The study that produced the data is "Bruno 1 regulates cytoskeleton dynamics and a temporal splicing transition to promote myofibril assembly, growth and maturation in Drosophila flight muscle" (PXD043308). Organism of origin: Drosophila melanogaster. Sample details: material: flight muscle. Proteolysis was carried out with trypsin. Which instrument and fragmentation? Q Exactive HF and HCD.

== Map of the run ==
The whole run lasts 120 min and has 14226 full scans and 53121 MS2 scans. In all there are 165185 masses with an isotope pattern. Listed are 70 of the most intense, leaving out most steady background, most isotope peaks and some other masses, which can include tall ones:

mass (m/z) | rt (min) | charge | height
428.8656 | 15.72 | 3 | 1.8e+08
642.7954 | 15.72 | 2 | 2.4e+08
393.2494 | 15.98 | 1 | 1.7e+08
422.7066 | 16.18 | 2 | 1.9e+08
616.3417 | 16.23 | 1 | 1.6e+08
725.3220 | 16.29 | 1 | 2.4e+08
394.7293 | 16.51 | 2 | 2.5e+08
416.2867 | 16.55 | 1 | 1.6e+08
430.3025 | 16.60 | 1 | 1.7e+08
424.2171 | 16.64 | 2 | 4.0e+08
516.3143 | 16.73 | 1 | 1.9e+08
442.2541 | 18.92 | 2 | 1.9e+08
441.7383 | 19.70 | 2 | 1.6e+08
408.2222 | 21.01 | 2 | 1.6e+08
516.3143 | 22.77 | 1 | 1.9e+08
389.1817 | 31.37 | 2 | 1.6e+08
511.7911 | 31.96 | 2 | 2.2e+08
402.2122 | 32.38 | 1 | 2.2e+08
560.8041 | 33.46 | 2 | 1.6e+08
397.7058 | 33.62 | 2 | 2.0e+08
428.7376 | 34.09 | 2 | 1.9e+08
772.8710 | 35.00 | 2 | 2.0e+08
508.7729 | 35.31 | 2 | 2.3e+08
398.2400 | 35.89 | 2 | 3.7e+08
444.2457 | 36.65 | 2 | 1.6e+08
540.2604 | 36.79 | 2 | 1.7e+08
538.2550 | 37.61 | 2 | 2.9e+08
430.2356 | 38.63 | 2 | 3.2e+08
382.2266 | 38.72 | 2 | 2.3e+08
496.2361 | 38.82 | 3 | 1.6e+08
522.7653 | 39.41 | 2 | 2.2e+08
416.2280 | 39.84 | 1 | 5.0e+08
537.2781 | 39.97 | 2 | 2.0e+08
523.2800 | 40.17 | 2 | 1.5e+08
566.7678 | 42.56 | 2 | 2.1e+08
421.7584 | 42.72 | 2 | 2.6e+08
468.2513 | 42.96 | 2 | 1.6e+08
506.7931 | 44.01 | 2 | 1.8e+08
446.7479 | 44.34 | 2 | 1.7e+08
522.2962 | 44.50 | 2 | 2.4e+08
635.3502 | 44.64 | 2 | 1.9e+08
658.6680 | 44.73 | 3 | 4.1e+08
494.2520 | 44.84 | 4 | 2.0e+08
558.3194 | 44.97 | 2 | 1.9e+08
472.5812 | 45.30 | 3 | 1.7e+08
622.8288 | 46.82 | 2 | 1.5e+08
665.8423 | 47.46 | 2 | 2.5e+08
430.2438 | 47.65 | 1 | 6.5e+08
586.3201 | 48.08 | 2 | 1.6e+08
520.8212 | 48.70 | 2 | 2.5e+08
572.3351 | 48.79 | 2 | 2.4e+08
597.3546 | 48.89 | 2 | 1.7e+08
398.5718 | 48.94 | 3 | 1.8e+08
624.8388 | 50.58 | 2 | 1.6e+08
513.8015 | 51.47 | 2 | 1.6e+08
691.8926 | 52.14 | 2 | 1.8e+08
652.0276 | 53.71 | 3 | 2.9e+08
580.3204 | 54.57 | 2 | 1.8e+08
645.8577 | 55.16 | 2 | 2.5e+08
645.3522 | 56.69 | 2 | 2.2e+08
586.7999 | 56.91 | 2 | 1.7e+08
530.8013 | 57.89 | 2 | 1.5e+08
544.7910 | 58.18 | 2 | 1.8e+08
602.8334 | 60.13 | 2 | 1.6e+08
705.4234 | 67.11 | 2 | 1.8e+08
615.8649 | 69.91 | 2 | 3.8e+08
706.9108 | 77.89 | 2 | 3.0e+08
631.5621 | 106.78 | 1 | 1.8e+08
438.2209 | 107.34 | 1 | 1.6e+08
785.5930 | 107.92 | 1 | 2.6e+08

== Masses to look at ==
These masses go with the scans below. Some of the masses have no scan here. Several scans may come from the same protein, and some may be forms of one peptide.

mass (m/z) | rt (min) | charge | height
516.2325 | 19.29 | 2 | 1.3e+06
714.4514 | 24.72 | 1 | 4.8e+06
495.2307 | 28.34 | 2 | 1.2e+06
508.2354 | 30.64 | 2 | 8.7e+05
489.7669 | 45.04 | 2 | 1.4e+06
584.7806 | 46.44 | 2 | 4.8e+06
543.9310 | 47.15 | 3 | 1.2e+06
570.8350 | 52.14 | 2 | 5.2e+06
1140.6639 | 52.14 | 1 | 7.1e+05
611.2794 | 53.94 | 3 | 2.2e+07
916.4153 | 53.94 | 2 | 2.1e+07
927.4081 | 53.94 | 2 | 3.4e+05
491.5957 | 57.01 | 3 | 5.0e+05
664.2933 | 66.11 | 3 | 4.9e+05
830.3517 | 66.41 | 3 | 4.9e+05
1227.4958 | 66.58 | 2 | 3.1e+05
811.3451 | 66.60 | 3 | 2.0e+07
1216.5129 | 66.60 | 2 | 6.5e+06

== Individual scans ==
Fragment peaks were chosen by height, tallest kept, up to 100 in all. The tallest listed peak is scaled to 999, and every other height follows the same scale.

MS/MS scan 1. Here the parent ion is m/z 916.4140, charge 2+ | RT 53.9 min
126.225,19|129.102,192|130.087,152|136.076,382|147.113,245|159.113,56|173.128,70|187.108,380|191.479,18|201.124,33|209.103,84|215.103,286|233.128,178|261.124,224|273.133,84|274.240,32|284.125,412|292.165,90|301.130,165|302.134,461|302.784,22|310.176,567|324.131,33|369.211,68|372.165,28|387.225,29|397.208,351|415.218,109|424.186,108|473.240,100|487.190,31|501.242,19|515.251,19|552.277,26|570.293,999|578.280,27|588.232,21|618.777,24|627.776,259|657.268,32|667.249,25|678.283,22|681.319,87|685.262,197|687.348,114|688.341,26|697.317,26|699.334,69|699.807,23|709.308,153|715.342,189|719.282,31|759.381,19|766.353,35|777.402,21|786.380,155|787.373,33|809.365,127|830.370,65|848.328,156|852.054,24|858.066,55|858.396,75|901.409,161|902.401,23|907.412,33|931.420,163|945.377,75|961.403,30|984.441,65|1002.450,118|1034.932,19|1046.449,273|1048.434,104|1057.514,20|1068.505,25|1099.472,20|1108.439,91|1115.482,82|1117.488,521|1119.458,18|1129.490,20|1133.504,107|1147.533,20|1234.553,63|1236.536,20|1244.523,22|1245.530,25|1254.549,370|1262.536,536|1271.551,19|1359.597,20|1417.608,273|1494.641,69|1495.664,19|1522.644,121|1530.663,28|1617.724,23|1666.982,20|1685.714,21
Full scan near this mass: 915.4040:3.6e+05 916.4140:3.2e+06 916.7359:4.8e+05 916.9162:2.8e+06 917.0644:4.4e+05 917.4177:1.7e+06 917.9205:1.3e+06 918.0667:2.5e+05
First choice: DVSIYHADTMEPYYK (0.99)
From: Larval serum protein 1 beta chain (Lsp1beta, P11996)
Peak assignments: {"147.113": "y1", "310.176": "y2", "473.240": "y3", "570.293": "y4", "699.334": "y5", "830.370": "y6", "931.420": "y7", "1046.449": "y8", "1117.488": "y9", "1254.549": "y10", "627.776": "y10^2", "1417.608": "y11", "709.308": "y11^2", "1617.724": "y13", "809.365": "y13^2", "215.103": "b2", "302.134": "b3", "415.218": "b4", "578.280": "b5", "715.342": "b6", "786.380": "b7", "901.409": "b8", "1002.450": "b9", "1133.504": "b10", "1262.536": "b11", "1359.597": "b12", "1522.644": "b13", "1685.714": "b14", "129.102": "y1-18", "130.087": "y1-17", "292.165": "y2-18", "552.277": "y4-18", "681.319": "y5-18", "1099.472": "y9-18", "1236.536": "y10-18", "618.777": "y10-18^2", "284.125": "b3-18", "397.208": "b4-18", "984.441": "b9-18", "1115.482": "b10-18", "1244.523": "b11-18", "187.108": "a2", "387.225": "a4", "687.348": "a6", "907.412": "p-18^2", "173.128": "internal-SI-28", "201.124": "internal-SI", "209.103": "internal-HA", "233.128": "internal-PY-28", "261.124": "internal-PY", "273.133": "internal-YH-28", "301.130": "internal-YH", "324.131": "internal-HAD", "372.165": "internal-YHA", "424.186": "internal-PYY", "487.190": "internal-YHAD", "501.242": "internal-SIYH", "136.076": "imm. Y", "1245.530": "b11-18 M+1"}

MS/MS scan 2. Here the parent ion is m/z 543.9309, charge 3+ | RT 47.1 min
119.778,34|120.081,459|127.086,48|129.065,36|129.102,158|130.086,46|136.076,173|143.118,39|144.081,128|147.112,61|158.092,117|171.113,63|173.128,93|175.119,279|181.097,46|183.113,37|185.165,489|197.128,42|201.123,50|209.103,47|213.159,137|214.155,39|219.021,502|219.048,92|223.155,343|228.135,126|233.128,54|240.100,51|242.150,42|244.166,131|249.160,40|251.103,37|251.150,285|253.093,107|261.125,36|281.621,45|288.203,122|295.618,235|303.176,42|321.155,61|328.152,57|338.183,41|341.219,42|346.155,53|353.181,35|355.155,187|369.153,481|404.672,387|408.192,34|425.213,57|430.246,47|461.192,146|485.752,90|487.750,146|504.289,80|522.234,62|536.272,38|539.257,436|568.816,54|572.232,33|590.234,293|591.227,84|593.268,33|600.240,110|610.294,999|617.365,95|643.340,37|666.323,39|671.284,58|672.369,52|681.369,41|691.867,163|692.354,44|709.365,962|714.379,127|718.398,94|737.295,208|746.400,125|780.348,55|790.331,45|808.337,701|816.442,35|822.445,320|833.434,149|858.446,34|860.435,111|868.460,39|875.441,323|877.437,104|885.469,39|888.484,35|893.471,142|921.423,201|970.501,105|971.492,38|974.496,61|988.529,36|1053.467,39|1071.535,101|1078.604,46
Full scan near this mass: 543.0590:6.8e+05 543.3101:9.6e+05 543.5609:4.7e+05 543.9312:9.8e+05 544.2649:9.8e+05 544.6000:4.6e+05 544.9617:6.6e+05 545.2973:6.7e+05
First choice: HAHDEFAIVANSYR (0.99)
From: GH11935p (Ostgamma, Q8SY53)
Peak assignments: {"175.119": "y1", "338.183": "y2", "425.213": "y3", "539.257": "y4", "610.294": "y5", "709.365": "y6", "822.445": "y7", "209.103": "b2", "461.192": "b4", "590.234": "b5", "295.618": "b5^2", "737.295": "b6", "369.153": "b6^2", "808.337": "b7", "404.672": "b7^2", "921.423": "b8", "158.092": "y1-17", "321.155": "y2-17", "408.192": "y3-17", "522.234": "y4-17", "261.125": "y4-18^2", "593.268": "y5-17", "328.152": "b3-18", "790.331": "b7-18", "780.348": "a7", "143.118": "internal-VA-28", "171.113": "internal-VA", "185.165": "internal-IV-28", "213.159": "internal-IV", "251.103": "internal-SY", "253.093": "internal-HD", "120.081": "imm. F", "136.076": "imm. Y"}

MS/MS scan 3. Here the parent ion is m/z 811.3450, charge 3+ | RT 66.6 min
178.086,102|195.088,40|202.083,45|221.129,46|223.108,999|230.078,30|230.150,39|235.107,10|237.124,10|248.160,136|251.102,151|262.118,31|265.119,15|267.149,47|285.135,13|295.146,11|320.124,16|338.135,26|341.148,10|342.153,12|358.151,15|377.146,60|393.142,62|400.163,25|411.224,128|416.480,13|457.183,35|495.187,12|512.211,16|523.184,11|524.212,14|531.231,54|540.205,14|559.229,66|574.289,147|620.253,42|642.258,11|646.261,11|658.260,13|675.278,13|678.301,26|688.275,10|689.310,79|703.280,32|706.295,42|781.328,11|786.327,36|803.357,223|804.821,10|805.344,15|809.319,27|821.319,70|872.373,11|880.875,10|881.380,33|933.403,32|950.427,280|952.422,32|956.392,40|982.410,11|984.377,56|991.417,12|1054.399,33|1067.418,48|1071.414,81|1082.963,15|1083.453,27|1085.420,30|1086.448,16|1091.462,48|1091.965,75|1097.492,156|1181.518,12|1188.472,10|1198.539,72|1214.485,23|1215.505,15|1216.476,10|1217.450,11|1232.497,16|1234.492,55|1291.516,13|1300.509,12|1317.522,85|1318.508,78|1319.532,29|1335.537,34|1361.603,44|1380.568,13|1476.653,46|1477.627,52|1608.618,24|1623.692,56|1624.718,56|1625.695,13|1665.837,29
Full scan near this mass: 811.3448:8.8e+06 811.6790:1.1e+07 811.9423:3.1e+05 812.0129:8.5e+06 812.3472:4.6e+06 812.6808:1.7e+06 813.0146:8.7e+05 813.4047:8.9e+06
First choice: SYSNYGHFDYTFFNDYYTK (0.99)
From: Larval serum protein 1 beta chain (Lsp1beta, P11996)
Peak assignments: {"248.160": "y2", "411.224": "y3", "574.289": "y4", "689.310": "y5", "803.357": "y6", "950.427": "y7", "1097.492": "y8", "1198.539": "y9", "1361.603": "y10", "1476.653": "y11", "1623.692": "y12", "880.875": "y13^2", "1091.462": "y17^2", "251.102": "b2", "338.135": "b3", "809.319": "b7", "956.392": "b8", "1071.414": "b9", "1234.492": "b10", "1335.537": "b11", "230.150": "y2-18", "786.327": "y6-17", "933.403": "y7-17", "1181.518": "y9-17", "982.410": "y15-17^2", "1082.963": "y17-17^2", "320.124": "b3-18", "1054.399": "b9-17", "1216.476": "b10-18", "1217.450": "b10-17", "1317.522": "b11-18", "1318.508": "b11-17", "223.108": "a2", "781.328": "a7", "805.344": "p-18^3", "195.088": "internal-GH", "202.083": "internal-SN", "230.078": "internal-ND", "237.124": "internal-YT-28", "262.118": "internal-FN", "265.119": "internal-YT", "267.149": "internal-FF-28", "285.135": "internal-HF", "295.146": "internal-FF", "342.153": "internal-GHF", "358.151": "internal-YGH", "377.146": "internal-FND", "393.142": "internal-NDY", "400.163": "internal-HFD", "457.183": "internal-GHFD", "524.212": "internal-FFND", "540.205": "internal-FNDY", "1091.965": "y17^2 M+1"}

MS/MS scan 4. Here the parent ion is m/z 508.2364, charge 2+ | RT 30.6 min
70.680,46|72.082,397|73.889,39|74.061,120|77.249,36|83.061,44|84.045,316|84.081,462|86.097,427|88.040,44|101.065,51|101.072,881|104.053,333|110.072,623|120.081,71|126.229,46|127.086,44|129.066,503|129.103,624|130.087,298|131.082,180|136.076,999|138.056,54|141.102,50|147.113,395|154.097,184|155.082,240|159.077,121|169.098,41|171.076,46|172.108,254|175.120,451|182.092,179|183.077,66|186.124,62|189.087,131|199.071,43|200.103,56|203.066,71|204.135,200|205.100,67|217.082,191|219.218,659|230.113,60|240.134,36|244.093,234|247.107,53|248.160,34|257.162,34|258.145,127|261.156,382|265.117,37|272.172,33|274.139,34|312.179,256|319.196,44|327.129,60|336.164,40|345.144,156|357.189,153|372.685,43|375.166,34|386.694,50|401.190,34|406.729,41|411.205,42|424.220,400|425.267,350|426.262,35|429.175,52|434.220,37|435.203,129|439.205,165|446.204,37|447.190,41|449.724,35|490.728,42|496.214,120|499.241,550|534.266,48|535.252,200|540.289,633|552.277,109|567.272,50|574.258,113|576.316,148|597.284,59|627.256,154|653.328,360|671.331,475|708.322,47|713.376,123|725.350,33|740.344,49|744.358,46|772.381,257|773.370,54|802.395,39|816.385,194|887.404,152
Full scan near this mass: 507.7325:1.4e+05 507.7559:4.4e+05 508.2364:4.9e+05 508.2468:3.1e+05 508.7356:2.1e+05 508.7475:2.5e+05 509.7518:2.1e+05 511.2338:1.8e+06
First choice: GADTMDIHR (0.99)
From: GH11935p (Ostgamma, Q8SY53)
Peak assignments: {"175.120": "y1", "312.179": "y2", "425.267": "y3", "540.289": "y4", "671.331": "y5", "336.164": "y5^2", "772.381": "y6", "386.694": "y6^2", "887.404": "y7", "129.066": "b2", "244.093": "b3", "345.144": "b4", "653.328": "y5-18", "435.203": "y7-18^2", "327.129": "b4-18", "101.072": "a2", "74.061": "imm. T", "86.097": "imm. L/I", "88.040": "imm. D", "104.053": "imm. M", "110.072": "imm. H"}
Probable co-eluting peptide: DSVHGMIQK [z=2] - y1 147.113, b2 203.066, b5 496.214, y5 576.316, b6 627.256, y6 713.376, b7 740.344

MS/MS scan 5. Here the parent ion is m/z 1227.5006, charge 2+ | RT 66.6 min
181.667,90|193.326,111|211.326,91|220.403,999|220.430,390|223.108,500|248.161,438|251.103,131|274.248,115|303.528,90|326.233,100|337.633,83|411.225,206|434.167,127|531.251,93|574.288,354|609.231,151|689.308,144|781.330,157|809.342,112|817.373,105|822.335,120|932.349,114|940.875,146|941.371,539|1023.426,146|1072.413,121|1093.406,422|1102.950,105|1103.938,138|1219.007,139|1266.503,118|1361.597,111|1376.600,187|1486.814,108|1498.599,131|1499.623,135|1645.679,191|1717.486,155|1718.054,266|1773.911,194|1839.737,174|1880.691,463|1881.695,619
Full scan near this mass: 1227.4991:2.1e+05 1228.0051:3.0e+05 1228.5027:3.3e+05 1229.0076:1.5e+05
Against scan 3, the neutral mass is about 21.97 Da heavier. The peaks in common include that scan's b2, y2, y3, y4, y5 and y10. Moved by the same mass: that scan's b9 to 1093.406, y11 to 1498.599, y12 to 1645.679.
First choice: SYSNYGHFDYTFFNDYYTK, carrying a sodium ion in place of a proton (+21.982 Da) at an undetermined site (0.90)
From: Larval serum protein 1 beta chain (Lsp1beta, P11996)
Peak assignments: {"248.161": "y2", "411.225": "y3", "574.288": "y4", "689.308": "y5", "1361.597": "y10", "1498.599": "y11", "1645.679": "y12", "1839.737": "y14", "251.103": "b2", "1093.406": "b9", "1880.691": "b15", "940.875": "b15^2", "1103.938": "b17^2", "434.167": "b4-18", "932.349": "b15-17^2", "223.108": "a2", "1219.007": "p-17^2", "1881.695": "b15 M+1"}

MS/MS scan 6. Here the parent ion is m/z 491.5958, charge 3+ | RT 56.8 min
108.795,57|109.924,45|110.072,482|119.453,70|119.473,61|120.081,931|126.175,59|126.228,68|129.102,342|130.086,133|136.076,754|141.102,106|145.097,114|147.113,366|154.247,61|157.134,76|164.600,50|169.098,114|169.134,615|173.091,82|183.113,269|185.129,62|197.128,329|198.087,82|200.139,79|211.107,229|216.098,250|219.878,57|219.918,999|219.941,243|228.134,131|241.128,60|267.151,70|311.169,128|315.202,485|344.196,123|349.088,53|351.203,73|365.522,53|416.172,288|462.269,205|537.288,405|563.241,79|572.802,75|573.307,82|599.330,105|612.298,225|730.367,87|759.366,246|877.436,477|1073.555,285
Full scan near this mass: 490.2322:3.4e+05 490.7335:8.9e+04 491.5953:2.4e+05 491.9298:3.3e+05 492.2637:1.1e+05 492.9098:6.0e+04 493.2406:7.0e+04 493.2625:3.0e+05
First choice: LNTAPVFMHFPAK (0.99)
From: GH11935p (Ostgamma, Q8SY53)
Peak assignments: {"147.113": "y1", "315.202": "y3", "462.269": "y4", "599.330": "y5", "730.367": "y6", "877.436": "y7", "1073.555": "y9", "537.288": "y9^2", "572.802": "y10^2", "228.134": "b2", "129.102": "y1-18", "130.086": "y1-17", "211.107": "b2-17", "311.169": "b3-18", "200.139": "a2", "141.102": "internal-AP-28", "145.097": "internal-TA-28", "169.098": "internal-AP", "169.134": "internal-PV-28", "173.091": "internal-TA", "197.128": "internal-PV", "198.087": "internal-NT-18", "216.098": "internal-NT", "344.196": "internal-PVF", "416.172": "internal-FMH", "563.241": "internal-FMHF", "612.298": "internal-PVFMH", "759.366": "internal-PVFMHF", "110.072": "imm. H", "120.081": "imm. F", "573.307": "y10^2 M+1"}

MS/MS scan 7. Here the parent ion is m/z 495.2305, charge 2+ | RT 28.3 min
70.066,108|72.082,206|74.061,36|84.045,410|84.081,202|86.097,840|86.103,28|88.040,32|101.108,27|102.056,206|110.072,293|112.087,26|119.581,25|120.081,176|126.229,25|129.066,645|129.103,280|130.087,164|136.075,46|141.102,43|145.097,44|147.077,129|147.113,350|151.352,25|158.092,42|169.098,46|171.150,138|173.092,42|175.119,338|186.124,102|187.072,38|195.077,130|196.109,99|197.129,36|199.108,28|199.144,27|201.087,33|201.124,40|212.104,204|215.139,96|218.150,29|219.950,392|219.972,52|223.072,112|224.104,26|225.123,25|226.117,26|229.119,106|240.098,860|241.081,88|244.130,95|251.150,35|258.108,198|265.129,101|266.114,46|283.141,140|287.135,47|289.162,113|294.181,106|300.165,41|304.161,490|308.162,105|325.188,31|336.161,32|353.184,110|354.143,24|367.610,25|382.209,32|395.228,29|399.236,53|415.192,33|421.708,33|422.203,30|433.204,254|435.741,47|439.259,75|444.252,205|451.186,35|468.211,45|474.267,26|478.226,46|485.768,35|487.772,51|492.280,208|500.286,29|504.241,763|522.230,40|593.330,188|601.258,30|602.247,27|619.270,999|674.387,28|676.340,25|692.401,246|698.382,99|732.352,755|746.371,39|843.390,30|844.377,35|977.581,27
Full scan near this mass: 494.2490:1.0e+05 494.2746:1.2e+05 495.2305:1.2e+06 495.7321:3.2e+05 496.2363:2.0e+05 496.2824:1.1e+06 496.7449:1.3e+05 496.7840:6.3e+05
First choice: EQLDAEER (0.99)
From: Small ribosomal subunit protein mS25 (mRpS25, Q9VY28)
Peak assignments: {"175.119": "y1", "304.161": "y2", "433.204": "y3", "504.241": "y4", "619.270": "y5", "732.352": "y6", "258.108": "b2", "158.092": "y1-17", "287.135": "y2-17", "415.192": "y3-18", "601.258": "y5-18", "602.247": "y5-17", "843.390": "y7-17", "421.708": "y7-18^2", "240.098": "b2-18", "241.081": "b2-17", "353.184": "b3-18", "468.211": "b4-18", "102.056": "a1", "173.092": "internal-AE-28", "187.072": "internal-DA", "201.087": "internal-AE", "201.124": "internal-LD-28", "229.119": "internal-LD", "84.045": "imm. E-18", "86.097": "imm. L/I", "88.040": "imm. D", "112.087": "imm. R-17"}

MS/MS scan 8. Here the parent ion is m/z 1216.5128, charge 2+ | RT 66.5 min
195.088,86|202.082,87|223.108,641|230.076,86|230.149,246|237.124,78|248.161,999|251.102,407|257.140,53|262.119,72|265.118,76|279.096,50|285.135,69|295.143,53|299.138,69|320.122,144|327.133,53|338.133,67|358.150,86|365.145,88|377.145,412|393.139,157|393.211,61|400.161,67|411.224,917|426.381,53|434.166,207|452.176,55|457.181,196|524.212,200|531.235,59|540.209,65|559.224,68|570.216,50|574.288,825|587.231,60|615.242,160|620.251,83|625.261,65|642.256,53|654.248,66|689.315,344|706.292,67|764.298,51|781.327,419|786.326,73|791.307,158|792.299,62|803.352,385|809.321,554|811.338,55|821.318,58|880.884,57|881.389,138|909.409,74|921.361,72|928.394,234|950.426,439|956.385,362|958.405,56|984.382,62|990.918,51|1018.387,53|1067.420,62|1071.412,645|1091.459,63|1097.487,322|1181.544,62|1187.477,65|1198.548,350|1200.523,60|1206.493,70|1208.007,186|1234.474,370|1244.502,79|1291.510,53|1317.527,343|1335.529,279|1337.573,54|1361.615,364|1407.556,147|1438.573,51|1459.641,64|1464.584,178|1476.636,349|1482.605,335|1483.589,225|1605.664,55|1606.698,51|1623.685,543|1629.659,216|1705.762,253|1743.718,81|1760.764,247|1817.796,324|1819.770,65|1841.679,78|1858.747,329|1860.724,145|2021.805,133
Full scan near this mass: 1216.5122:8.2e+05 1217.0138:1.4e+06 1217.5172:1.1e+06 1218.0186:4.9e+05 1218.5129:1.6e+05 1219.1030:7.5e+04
The same neutral mass as scan 3, at another charge and at about the same time. The peaks in common include that scan's y7, y8, y9, y10, y11, y12, y13^2 and y17^2.
First choice: SYSNYGHFDYTFFNDYYTK (0.99)
From: Larval serum protein 1 beta chain (Lsp1beta, P11996)
Peak assignments: {"248.161": "y2", "411.224": "y3", "574.288": "y4", "689.315": "y5", "803.352": "y6", "950.426": "y7", "1097.487": "y8", "1198.548": "y9", "1361.615": "y10", "1476.636": "y11", "1623.685": "y12", "1760.764": "y13", "880.884": "y13^2", "1817.796": "y14", "909.409": "y14^2", "990.918": "y15^2", "1091.459": "y17^2", "251.102": "b2", "338.133": "b3", "452.176": "b4", "615.242": "b5", "809.321": "b7", "956.385": "b8", "1071.412": "b9", "1234.474": "b10", "1335.529": "b11", "1482.605": "b12", "1629.659": "b13", "1743.718": "b14", "1858.747": "b15", "2021.805": "b16", "230.149": "y2-18", "393.211": "y3-18", "786.326": "y6-17", "1605.664": "y12-18", "1606.698": "y12-17", "320.122": "b3-18", "434.166": "b4-18", "654.248": "b6-18", "791.307": "b7-18", "792.299": "b7-17", "1317.527": "b11-18", "1464.584": "b12-18", "1841.679": "b15-17", "921.361": "b15-17^2", "223.108": "a2", "781.327": "a7", "928.394": "a8", "1206.493": "a10", "1208.007": "p-17^2", "195.088": "internal-GH", "202.082": "internal-SN", "230.076": "internal-ND", "237.124": "internal-YT-28", "257.140": "internal-HF-28", "262.119": "internal-FN", "265.118": "internal-YT", "279.096": "internal-DY", "285.135": "internal-HF", "295.143": "internal-FF", "299.138": "internal-YY-28", "327.133": "internal-YY", "358.150": "internal-YGH", "365.145": "internal-YSN", "377.145": "internal-FND", "393.139": "internal-NDY", "400.161": "internal-HFD", "457.181": "internal-GHFD", "524.212": "internal-FFND", "540.209": "internal-FNDY"}

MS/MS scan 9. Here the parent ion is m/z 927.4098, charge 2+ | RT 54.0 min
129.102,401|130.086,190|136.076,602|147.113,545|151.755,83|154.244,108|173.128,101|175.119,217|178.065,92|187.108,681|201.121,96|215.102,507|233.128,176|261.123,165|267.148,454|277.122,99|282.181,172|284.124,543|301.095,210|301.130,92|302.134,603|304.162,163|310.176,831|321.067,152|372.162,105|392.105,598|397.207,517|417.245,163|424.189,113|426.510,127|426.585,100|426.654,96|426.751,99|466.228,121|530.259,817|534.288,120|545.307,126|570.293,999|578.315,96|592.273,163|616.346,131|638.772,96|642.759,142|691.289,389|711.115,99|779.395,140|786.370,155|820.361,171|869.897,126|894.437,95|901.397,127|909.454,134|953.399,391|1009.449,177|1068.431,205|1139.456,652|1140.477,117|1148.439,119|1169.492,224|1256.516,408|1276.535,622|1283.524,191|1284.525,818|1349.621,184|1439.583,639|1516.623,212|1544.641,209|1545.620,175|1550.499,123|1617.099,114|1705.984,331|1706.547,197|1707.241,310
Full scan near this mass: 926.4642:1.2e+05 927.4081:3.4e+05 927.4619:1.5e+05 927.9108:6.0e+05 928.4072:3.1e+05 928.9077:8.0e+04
Compared with scan 1, the neutral mass is about 21.99 Da heavier. The peaks in common include that scan's b2, b3, b7, b8, y1, y2 and y4. Shifted by that mass: scan 1's b11 to 1284.525, b13 to 1544.641, y7 to 953.399, y8 to 1068.431, y9 to 1139.456.
First choice: DVSIYHADTMEPYYK with a sodium ion in place of a proton (+21.982 Da) (unlocalised) (0.90)
From: Larval serum protein 1 beta chain (Lsp1beta, P11996)
Peak assignments: {"147.113": "y1", "310.176": "y2", "570.293": "y4", "953.399": "y7", "1068.431": "y8", "1139.456": "y9", "1276.535": "y10", "638.772": "y10^2", "1439.583": "y11", "820.361": "y13^2", "869.897": "y14^2", "215.102": "b2", "302.134": "b3", "786.370": "b7", "901.397": "b8", "1284.525": "b11", "642.759": "b11^2", "691.289": "b12^2", "1544.641": "b13", "129.102": "y1-18", "130.086": "y1-17", "284.124": "b3-18", "397.207": "b4-18", "187.108": "a2", "1256.516": "a11", "173.128": "internal-SI-28", "201.121": "internal-SI", "233.128": "internal-PY-28", "261.123": "internal-PY", "301.130": "internal-YH", "424.189": "internal-PYY", "136.076": "imm. Y"}

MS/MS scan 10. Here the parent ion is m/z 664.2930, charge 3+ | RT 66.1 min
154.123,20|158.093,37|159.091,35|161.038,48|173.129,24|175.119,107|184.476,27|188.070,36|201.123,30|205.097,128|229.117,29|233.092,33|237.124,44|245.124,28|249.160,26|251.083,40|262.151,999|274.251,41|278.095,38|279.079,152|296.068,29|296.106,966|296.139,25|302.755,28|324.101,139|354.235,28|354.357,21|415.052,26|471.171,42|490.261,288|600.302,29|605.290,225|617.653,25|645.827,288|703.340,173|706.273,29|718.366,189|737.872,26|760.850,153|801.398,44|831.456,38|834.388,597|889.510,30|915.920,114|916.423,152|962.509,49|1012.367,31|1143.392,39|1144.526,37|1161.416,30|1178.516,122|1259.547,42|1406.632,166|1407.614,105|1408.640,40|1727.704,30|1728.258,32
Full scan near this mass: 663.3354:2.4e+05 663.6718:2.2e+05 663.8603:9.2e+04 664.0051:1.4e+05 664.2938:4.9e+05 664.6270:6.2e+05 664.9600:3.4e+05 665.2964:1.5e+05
First choice: C[+57.0215]YFDDGRDMLIDLDSR (0.99)
From: Small ribosomal subunit protein mS25 (mRpS25, Q9VY28)
Peak assignments: {"175.119": "y1", "262.151": "y2", "490.261": "y4", "605.290": "y5", "718.366": "y6", "831.456": "y7", "645.827": "y11^2", "703.340": "y12^2", "760.850": "y13^2", "834.388": "y14^2", "915.920": "y15^2", "324.101": "b2", "471.171": "b3", "158.093": "y1-17", "245.124": "y2-17", "237.124": "y4-17^2", "1143.392": "b9-17", "296.106": "a2", "201.123": "internal-ID-28", "229.117": "internal-ID", "916.423": "y15^2 M+1"}

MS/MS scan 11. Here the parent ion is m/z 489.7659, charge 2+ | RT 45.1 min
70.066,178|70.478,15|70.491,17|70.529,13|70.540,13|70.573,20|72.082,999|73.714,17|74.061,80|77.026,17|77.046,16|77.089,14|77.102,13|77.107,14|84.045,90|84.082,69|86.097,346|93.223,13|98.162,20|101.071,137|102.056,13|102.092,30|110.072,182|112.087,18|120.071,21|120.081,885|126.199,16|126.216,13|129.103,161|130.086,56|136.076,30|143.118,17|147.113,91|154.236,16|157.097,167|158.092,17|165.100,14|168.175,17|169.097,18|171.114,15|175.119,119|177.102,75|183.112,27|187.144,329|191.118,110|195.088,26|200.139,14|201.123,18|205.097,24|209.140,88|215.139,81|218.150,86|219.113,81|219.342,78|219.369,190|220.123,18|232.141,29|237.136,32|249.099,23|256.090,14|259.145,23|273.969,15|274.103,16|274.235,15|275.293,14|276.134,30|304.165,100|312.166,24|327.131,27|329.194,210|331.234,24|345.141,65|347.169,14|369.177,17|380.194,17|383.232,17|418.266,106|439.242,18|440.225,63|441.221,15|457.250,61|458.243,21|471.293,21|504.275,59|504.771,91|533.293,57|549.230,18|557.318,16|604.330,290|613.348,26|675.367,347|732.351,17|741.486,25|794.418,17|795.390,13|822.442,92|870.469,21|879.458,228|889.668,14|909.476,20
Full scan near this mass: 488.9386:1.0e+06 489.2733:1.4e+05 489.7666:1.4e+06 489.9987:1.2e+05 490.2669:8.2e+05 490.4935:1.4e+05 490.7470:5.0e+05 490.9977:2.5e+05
First choice: VGFAADSIAK (0.99)
From: GH11935p (Ostgamma, Q8SY53)
Peak assignments: {"147.113": "y1", "218.150": "y2", "331.234": "y3", "418.266": "y4", "533.293": "y5", "604.330": "y6", "675.367": "y7", "822.442": "y8", "879.458": "y9", "157.097": "b2", "304.165": "b3", "130.086": "y1-17", "200.139": "y2-18", "201.123": "y2-17", "129.103": "a2", "177.102": "internal-GF-28", "191.118": "internal-FA-28", "205.097": "internal-GF", "219.113": "internal-FA", "256.090": "internal-ADS-18", "274.103": "internal-ADS", "276.134": "internal-GFA", "345.141": "internal-AADS", "347.169": "internal-GFAA", "72.082": "imm. V", "84.082": "imm. K-17", "86.097": "imm. L/I", "120.081": "imm. F"}

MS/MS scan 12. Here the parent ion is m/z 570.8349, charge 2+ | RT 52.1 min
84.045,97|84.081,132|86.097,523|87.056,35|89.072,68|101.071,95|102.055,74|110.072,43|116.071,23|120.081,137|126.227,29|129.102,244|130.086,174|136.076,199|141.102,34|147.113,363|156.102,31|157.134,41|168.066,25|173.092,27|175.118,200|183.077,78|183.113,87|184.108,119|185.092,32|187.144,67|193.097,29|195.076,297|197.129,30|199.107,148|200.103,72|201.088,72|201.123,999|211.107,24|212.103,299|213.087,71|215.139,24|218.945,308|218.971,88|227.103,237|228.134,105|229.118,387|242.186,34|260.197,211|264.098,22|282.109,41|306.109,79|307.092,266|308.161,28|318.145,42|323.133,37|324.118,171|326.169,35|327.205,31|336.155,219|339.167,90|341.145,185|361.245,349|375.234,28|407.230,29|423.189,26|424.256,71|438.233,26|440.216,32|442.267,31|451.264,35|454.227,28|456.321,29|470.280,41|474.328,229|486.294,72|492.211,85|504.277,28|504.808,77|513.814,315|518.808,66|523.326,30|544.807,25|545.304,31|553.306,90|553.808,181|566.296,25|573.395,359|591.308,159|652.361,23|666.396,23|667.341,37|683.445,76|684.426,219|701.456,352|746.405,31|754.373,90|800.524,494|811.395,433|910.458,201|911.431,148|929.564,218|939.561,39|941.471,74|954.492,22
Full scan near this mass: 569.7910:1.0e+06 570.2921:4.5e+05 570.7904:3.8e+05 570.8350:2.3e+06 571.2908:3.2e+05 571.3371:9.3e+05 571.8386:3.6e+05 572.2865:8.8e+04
First choice: NPEVQVLTLK (0.99)
From: Small ribosomal subunit protein mS25 (mRpS25, Q9VY28)
Peak assignments: {"147.113": "y1", "260.197": "y2", "361.245": "y3", "474.328": "y4", "573.395": "y5", "701.456": "y6", "800.524": "y7", "929.564": "y8", "513.814": "y9^2", "212.103": "b2", "341.145": "b3", "440.216": "b4", "667.341": "b6", "129.102": "y1-18", "130.086": "y1-17", "242.186": "y2-18", "456.321": "y4-18", "683.445": "y6-18", "684.426": "y6-17", "504.808": "y9-18^2", "195.076": "b2-17", "323.133": "b3-18", "324.118": "b3-17", "423.189": "b4-17", "87.056": "a1", "184.108": "a2", "187.144": "internal-LT-28", "197.129": "internal-LT-18", "199.107": "internal-PE-28", "215.139": "internal-LT", "227.103": "internal-PE", "228.134": "internal-VQ", "308.161": "internal-PEV-18", "326.169": "internal-PEV", "327.205": "internal-VQV", "442.267": "internal-QVLT", "454.227": "internal-PEVQ", "84.045": "imm. E-18", "84.081": "imm. K-17", "86.097": "imm. L/I", "101.071": "imm. Q", "102.055": "imm. E"}
Probable co-eluting peptide: DIVGYSESLR [z=2] - y1 175.118, b2 229.118, y3 375.234, y4 504.277, y5 591.308, y6 754.373, y7 811.395, y8 910.458

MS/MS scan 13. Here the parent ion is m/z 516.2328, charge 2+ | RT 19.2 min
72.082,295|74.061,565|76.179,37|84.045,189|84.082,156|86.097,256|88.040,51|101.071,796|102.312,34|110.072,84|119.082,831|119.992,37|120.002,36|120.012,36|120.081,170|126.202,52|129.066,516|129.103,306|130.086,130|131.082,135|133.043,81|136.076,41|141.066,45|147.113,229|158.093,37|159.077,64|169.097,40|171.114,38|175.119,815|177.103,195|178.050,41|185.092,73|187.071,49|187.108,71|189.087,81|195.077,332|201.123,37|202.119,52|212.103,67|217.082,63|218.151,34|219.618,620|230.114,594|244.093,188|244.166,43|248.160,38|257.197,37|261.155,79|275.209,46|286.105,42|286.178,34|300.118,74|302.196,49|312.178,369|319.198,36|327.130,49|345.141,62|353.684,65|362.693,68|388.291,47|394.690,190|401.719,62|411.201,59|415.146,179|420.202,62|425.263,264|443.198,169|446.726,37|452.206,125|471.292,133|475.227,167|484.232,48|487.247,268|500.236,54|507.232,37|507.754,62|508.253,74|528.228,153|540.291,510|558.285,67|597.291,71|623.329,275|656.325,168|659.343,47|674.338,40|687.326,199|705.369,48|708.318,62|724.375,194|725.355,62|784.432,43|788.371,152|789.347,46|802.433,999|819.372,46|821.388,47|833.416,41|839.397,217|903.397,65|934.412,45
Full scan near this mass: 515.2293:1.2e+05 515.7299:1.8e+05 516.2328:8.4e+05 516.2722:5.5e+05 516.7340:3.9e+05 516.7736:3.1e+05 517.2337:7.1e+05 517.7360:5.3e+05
Relative to scan 4, this peptide measures about 15.99 Da heavier. Recurring here: scan 4's b2, b3, b4, y1, y2, y3 and y4. Moved by the same mass, divided by the ion's charge: scan 4's y5 to 687.326, y6 to 788.371, y6^2 to 394.690, y7 to 903.397.
First choice: GADTM[+15.9949]DIHR (0.99)
From: GH11935p (Ostgamma, Q8SY53)
Peak assignments: {"175.119": "y1", "312.178": "y2", "425.263": "y3", "540.291": "y4", "687.326": "y5", "788.371": "y6", "394.690": "y6^2", "903.397": "y7", "452.206": "y7^2", "129.066": "b2", "244.093": "b3", "345.141": "b4", "158.093": "y1-17", "623.329": "y5-64", "724.375": "y6-64", "362.693": "y6-64^2", "839.397": "y7-64", "420.202": "y7-64^2", "443.198": "y7-18^2", "327.130": "b4-18", "101.071": "a2", "484.232": "p-64^2", "507.232": "p-18^2", "74.061": "imm. T", "86.097": "imm. L/I", "88.040": "imm. D", "110.072": "imm. H"}

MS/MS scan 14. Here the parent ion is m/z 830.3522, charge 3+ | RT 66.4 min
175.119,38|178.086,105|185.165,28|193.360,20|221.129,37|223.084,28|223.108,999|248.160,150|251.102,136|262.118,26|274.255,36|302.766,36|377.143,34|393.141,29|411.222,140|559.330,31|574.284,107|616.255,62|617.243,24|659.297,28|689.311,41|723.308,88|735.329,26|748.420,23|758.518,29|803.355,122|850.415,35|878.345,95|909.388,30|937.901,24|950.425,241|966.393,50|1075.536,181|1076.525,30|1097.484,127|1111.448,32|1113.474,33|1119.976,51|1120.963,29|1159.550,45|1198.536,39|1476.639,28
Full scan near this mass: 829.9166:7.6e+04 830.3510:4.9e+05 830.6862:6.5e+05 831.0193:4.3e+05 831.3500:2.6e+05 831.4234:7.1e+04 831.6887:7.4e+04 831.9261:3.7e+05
Against scan 3, the neutral mass is about 57.02 Da heavier. Shared peaks include that scan's y3, y4, y5, y6, y7, y8, y9 and y11. Shifted by that mass, divided by the ion's charge: scan 3's y13^2 to 909.388, y17^2 to 1119.976.
First choice: SYSNYGH[+57.0215]FDYTFFNDYYTK (0.70)
From: Larval serum protein 1 beta chain (Lsp1beta, P11996), if the peptide is right
Peak assignments: {"248.160": "y2", "411.222": "y3", "574.284": "y4", "689.311": "y5", "803.355": "y6", "950.425": "y7", "1097.484": "y8", "1198.536": "y9", "1476.639": "y11", "909.388": "y13^2", "937.901": "y14^2", "1119.976": "y17^2", "251.102": "b2", "1111.448": "y17-17^2", "223.108": "a2", "262.118": "internal-FN", "377.143": "internal-FND", "393.141": "internal-NDY"}

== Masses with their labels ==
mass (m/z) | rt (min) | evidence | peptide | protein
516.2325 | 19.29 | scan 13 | GADTM[+15.9949]DIHR | Ostgamma
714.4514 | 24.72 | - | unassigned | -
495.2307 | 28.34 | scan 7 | EQLDAEER | mRpS25
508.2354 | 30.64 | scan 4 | GADTMDIHR | Ostgamma
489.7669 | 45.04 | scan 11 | VGFAADSIAK | Ostgamma
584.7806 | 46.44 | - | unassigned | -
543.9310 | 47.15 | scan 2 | HAHDEFAIVANSYR | Ostgamma
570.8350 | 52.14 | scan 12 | NPEVQVLTLK | mRpS25
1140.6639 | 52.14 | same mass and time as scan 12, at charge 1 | NPEVQVLTLK | mRpS25
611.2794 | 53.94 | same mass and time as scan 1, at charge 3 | DVSIYHADTMEPYYK | Lsp1beta
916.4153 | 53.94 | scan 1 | DVSIYHADTMEPYYK | Lsp1beta
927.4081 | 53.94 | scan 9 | DVSIYHADTMEPYYK plus a sodium ion in place of a proton (+21.982 Da), site not determined | Lsp1beta
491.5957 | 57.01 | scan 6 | LNTAPVFMHFPAK | Ostgamma
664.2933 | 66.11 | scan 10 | C[+57.0215]YFDDGRDMLIDLDSR | mRpS25
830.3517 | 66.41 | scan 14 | SYSNYGH[+57.0215]FDYTFFNDYYTK (uncertain) | Lsp1beta, if the peptide is right
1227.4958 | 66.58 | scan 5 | SYSNYGHFDYTFFNDYYTK, carrying a sodium ion in place of a proton (+21.982 Da) at an undetermined site | Lsp1beta
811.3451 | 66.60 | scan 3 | SYSNYGHFDYTFFNDYYTK | Lsp1beta
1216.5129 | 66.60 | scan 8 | SYSNYGHFDYTFFNDYYTK | Lsp1beta

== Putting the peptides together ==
- Scans 1, 3, 5, 8 and 9: 2 peptides of Larval serum protein 1 beta chain (Lsp1beta, P11996). These scans cover residues 750-764 and 767-785 of its 789 residues. Scan 14 may belong here too.
- Scans 2, 4, 6, 11 and 13: 4 peptides of GH11935p (Ostgamma, Q8SY53). These scans cover residues 89-102, 130-142 and 147-165 of its 330 residues.
- Scans 7, 10 and 12: 3 peptides of Small ribosomal subunit protein mS25 (mRpS25, Q9VY28). These scans cover residues 60-69, 79-94 and 112-119 of its 167 residues.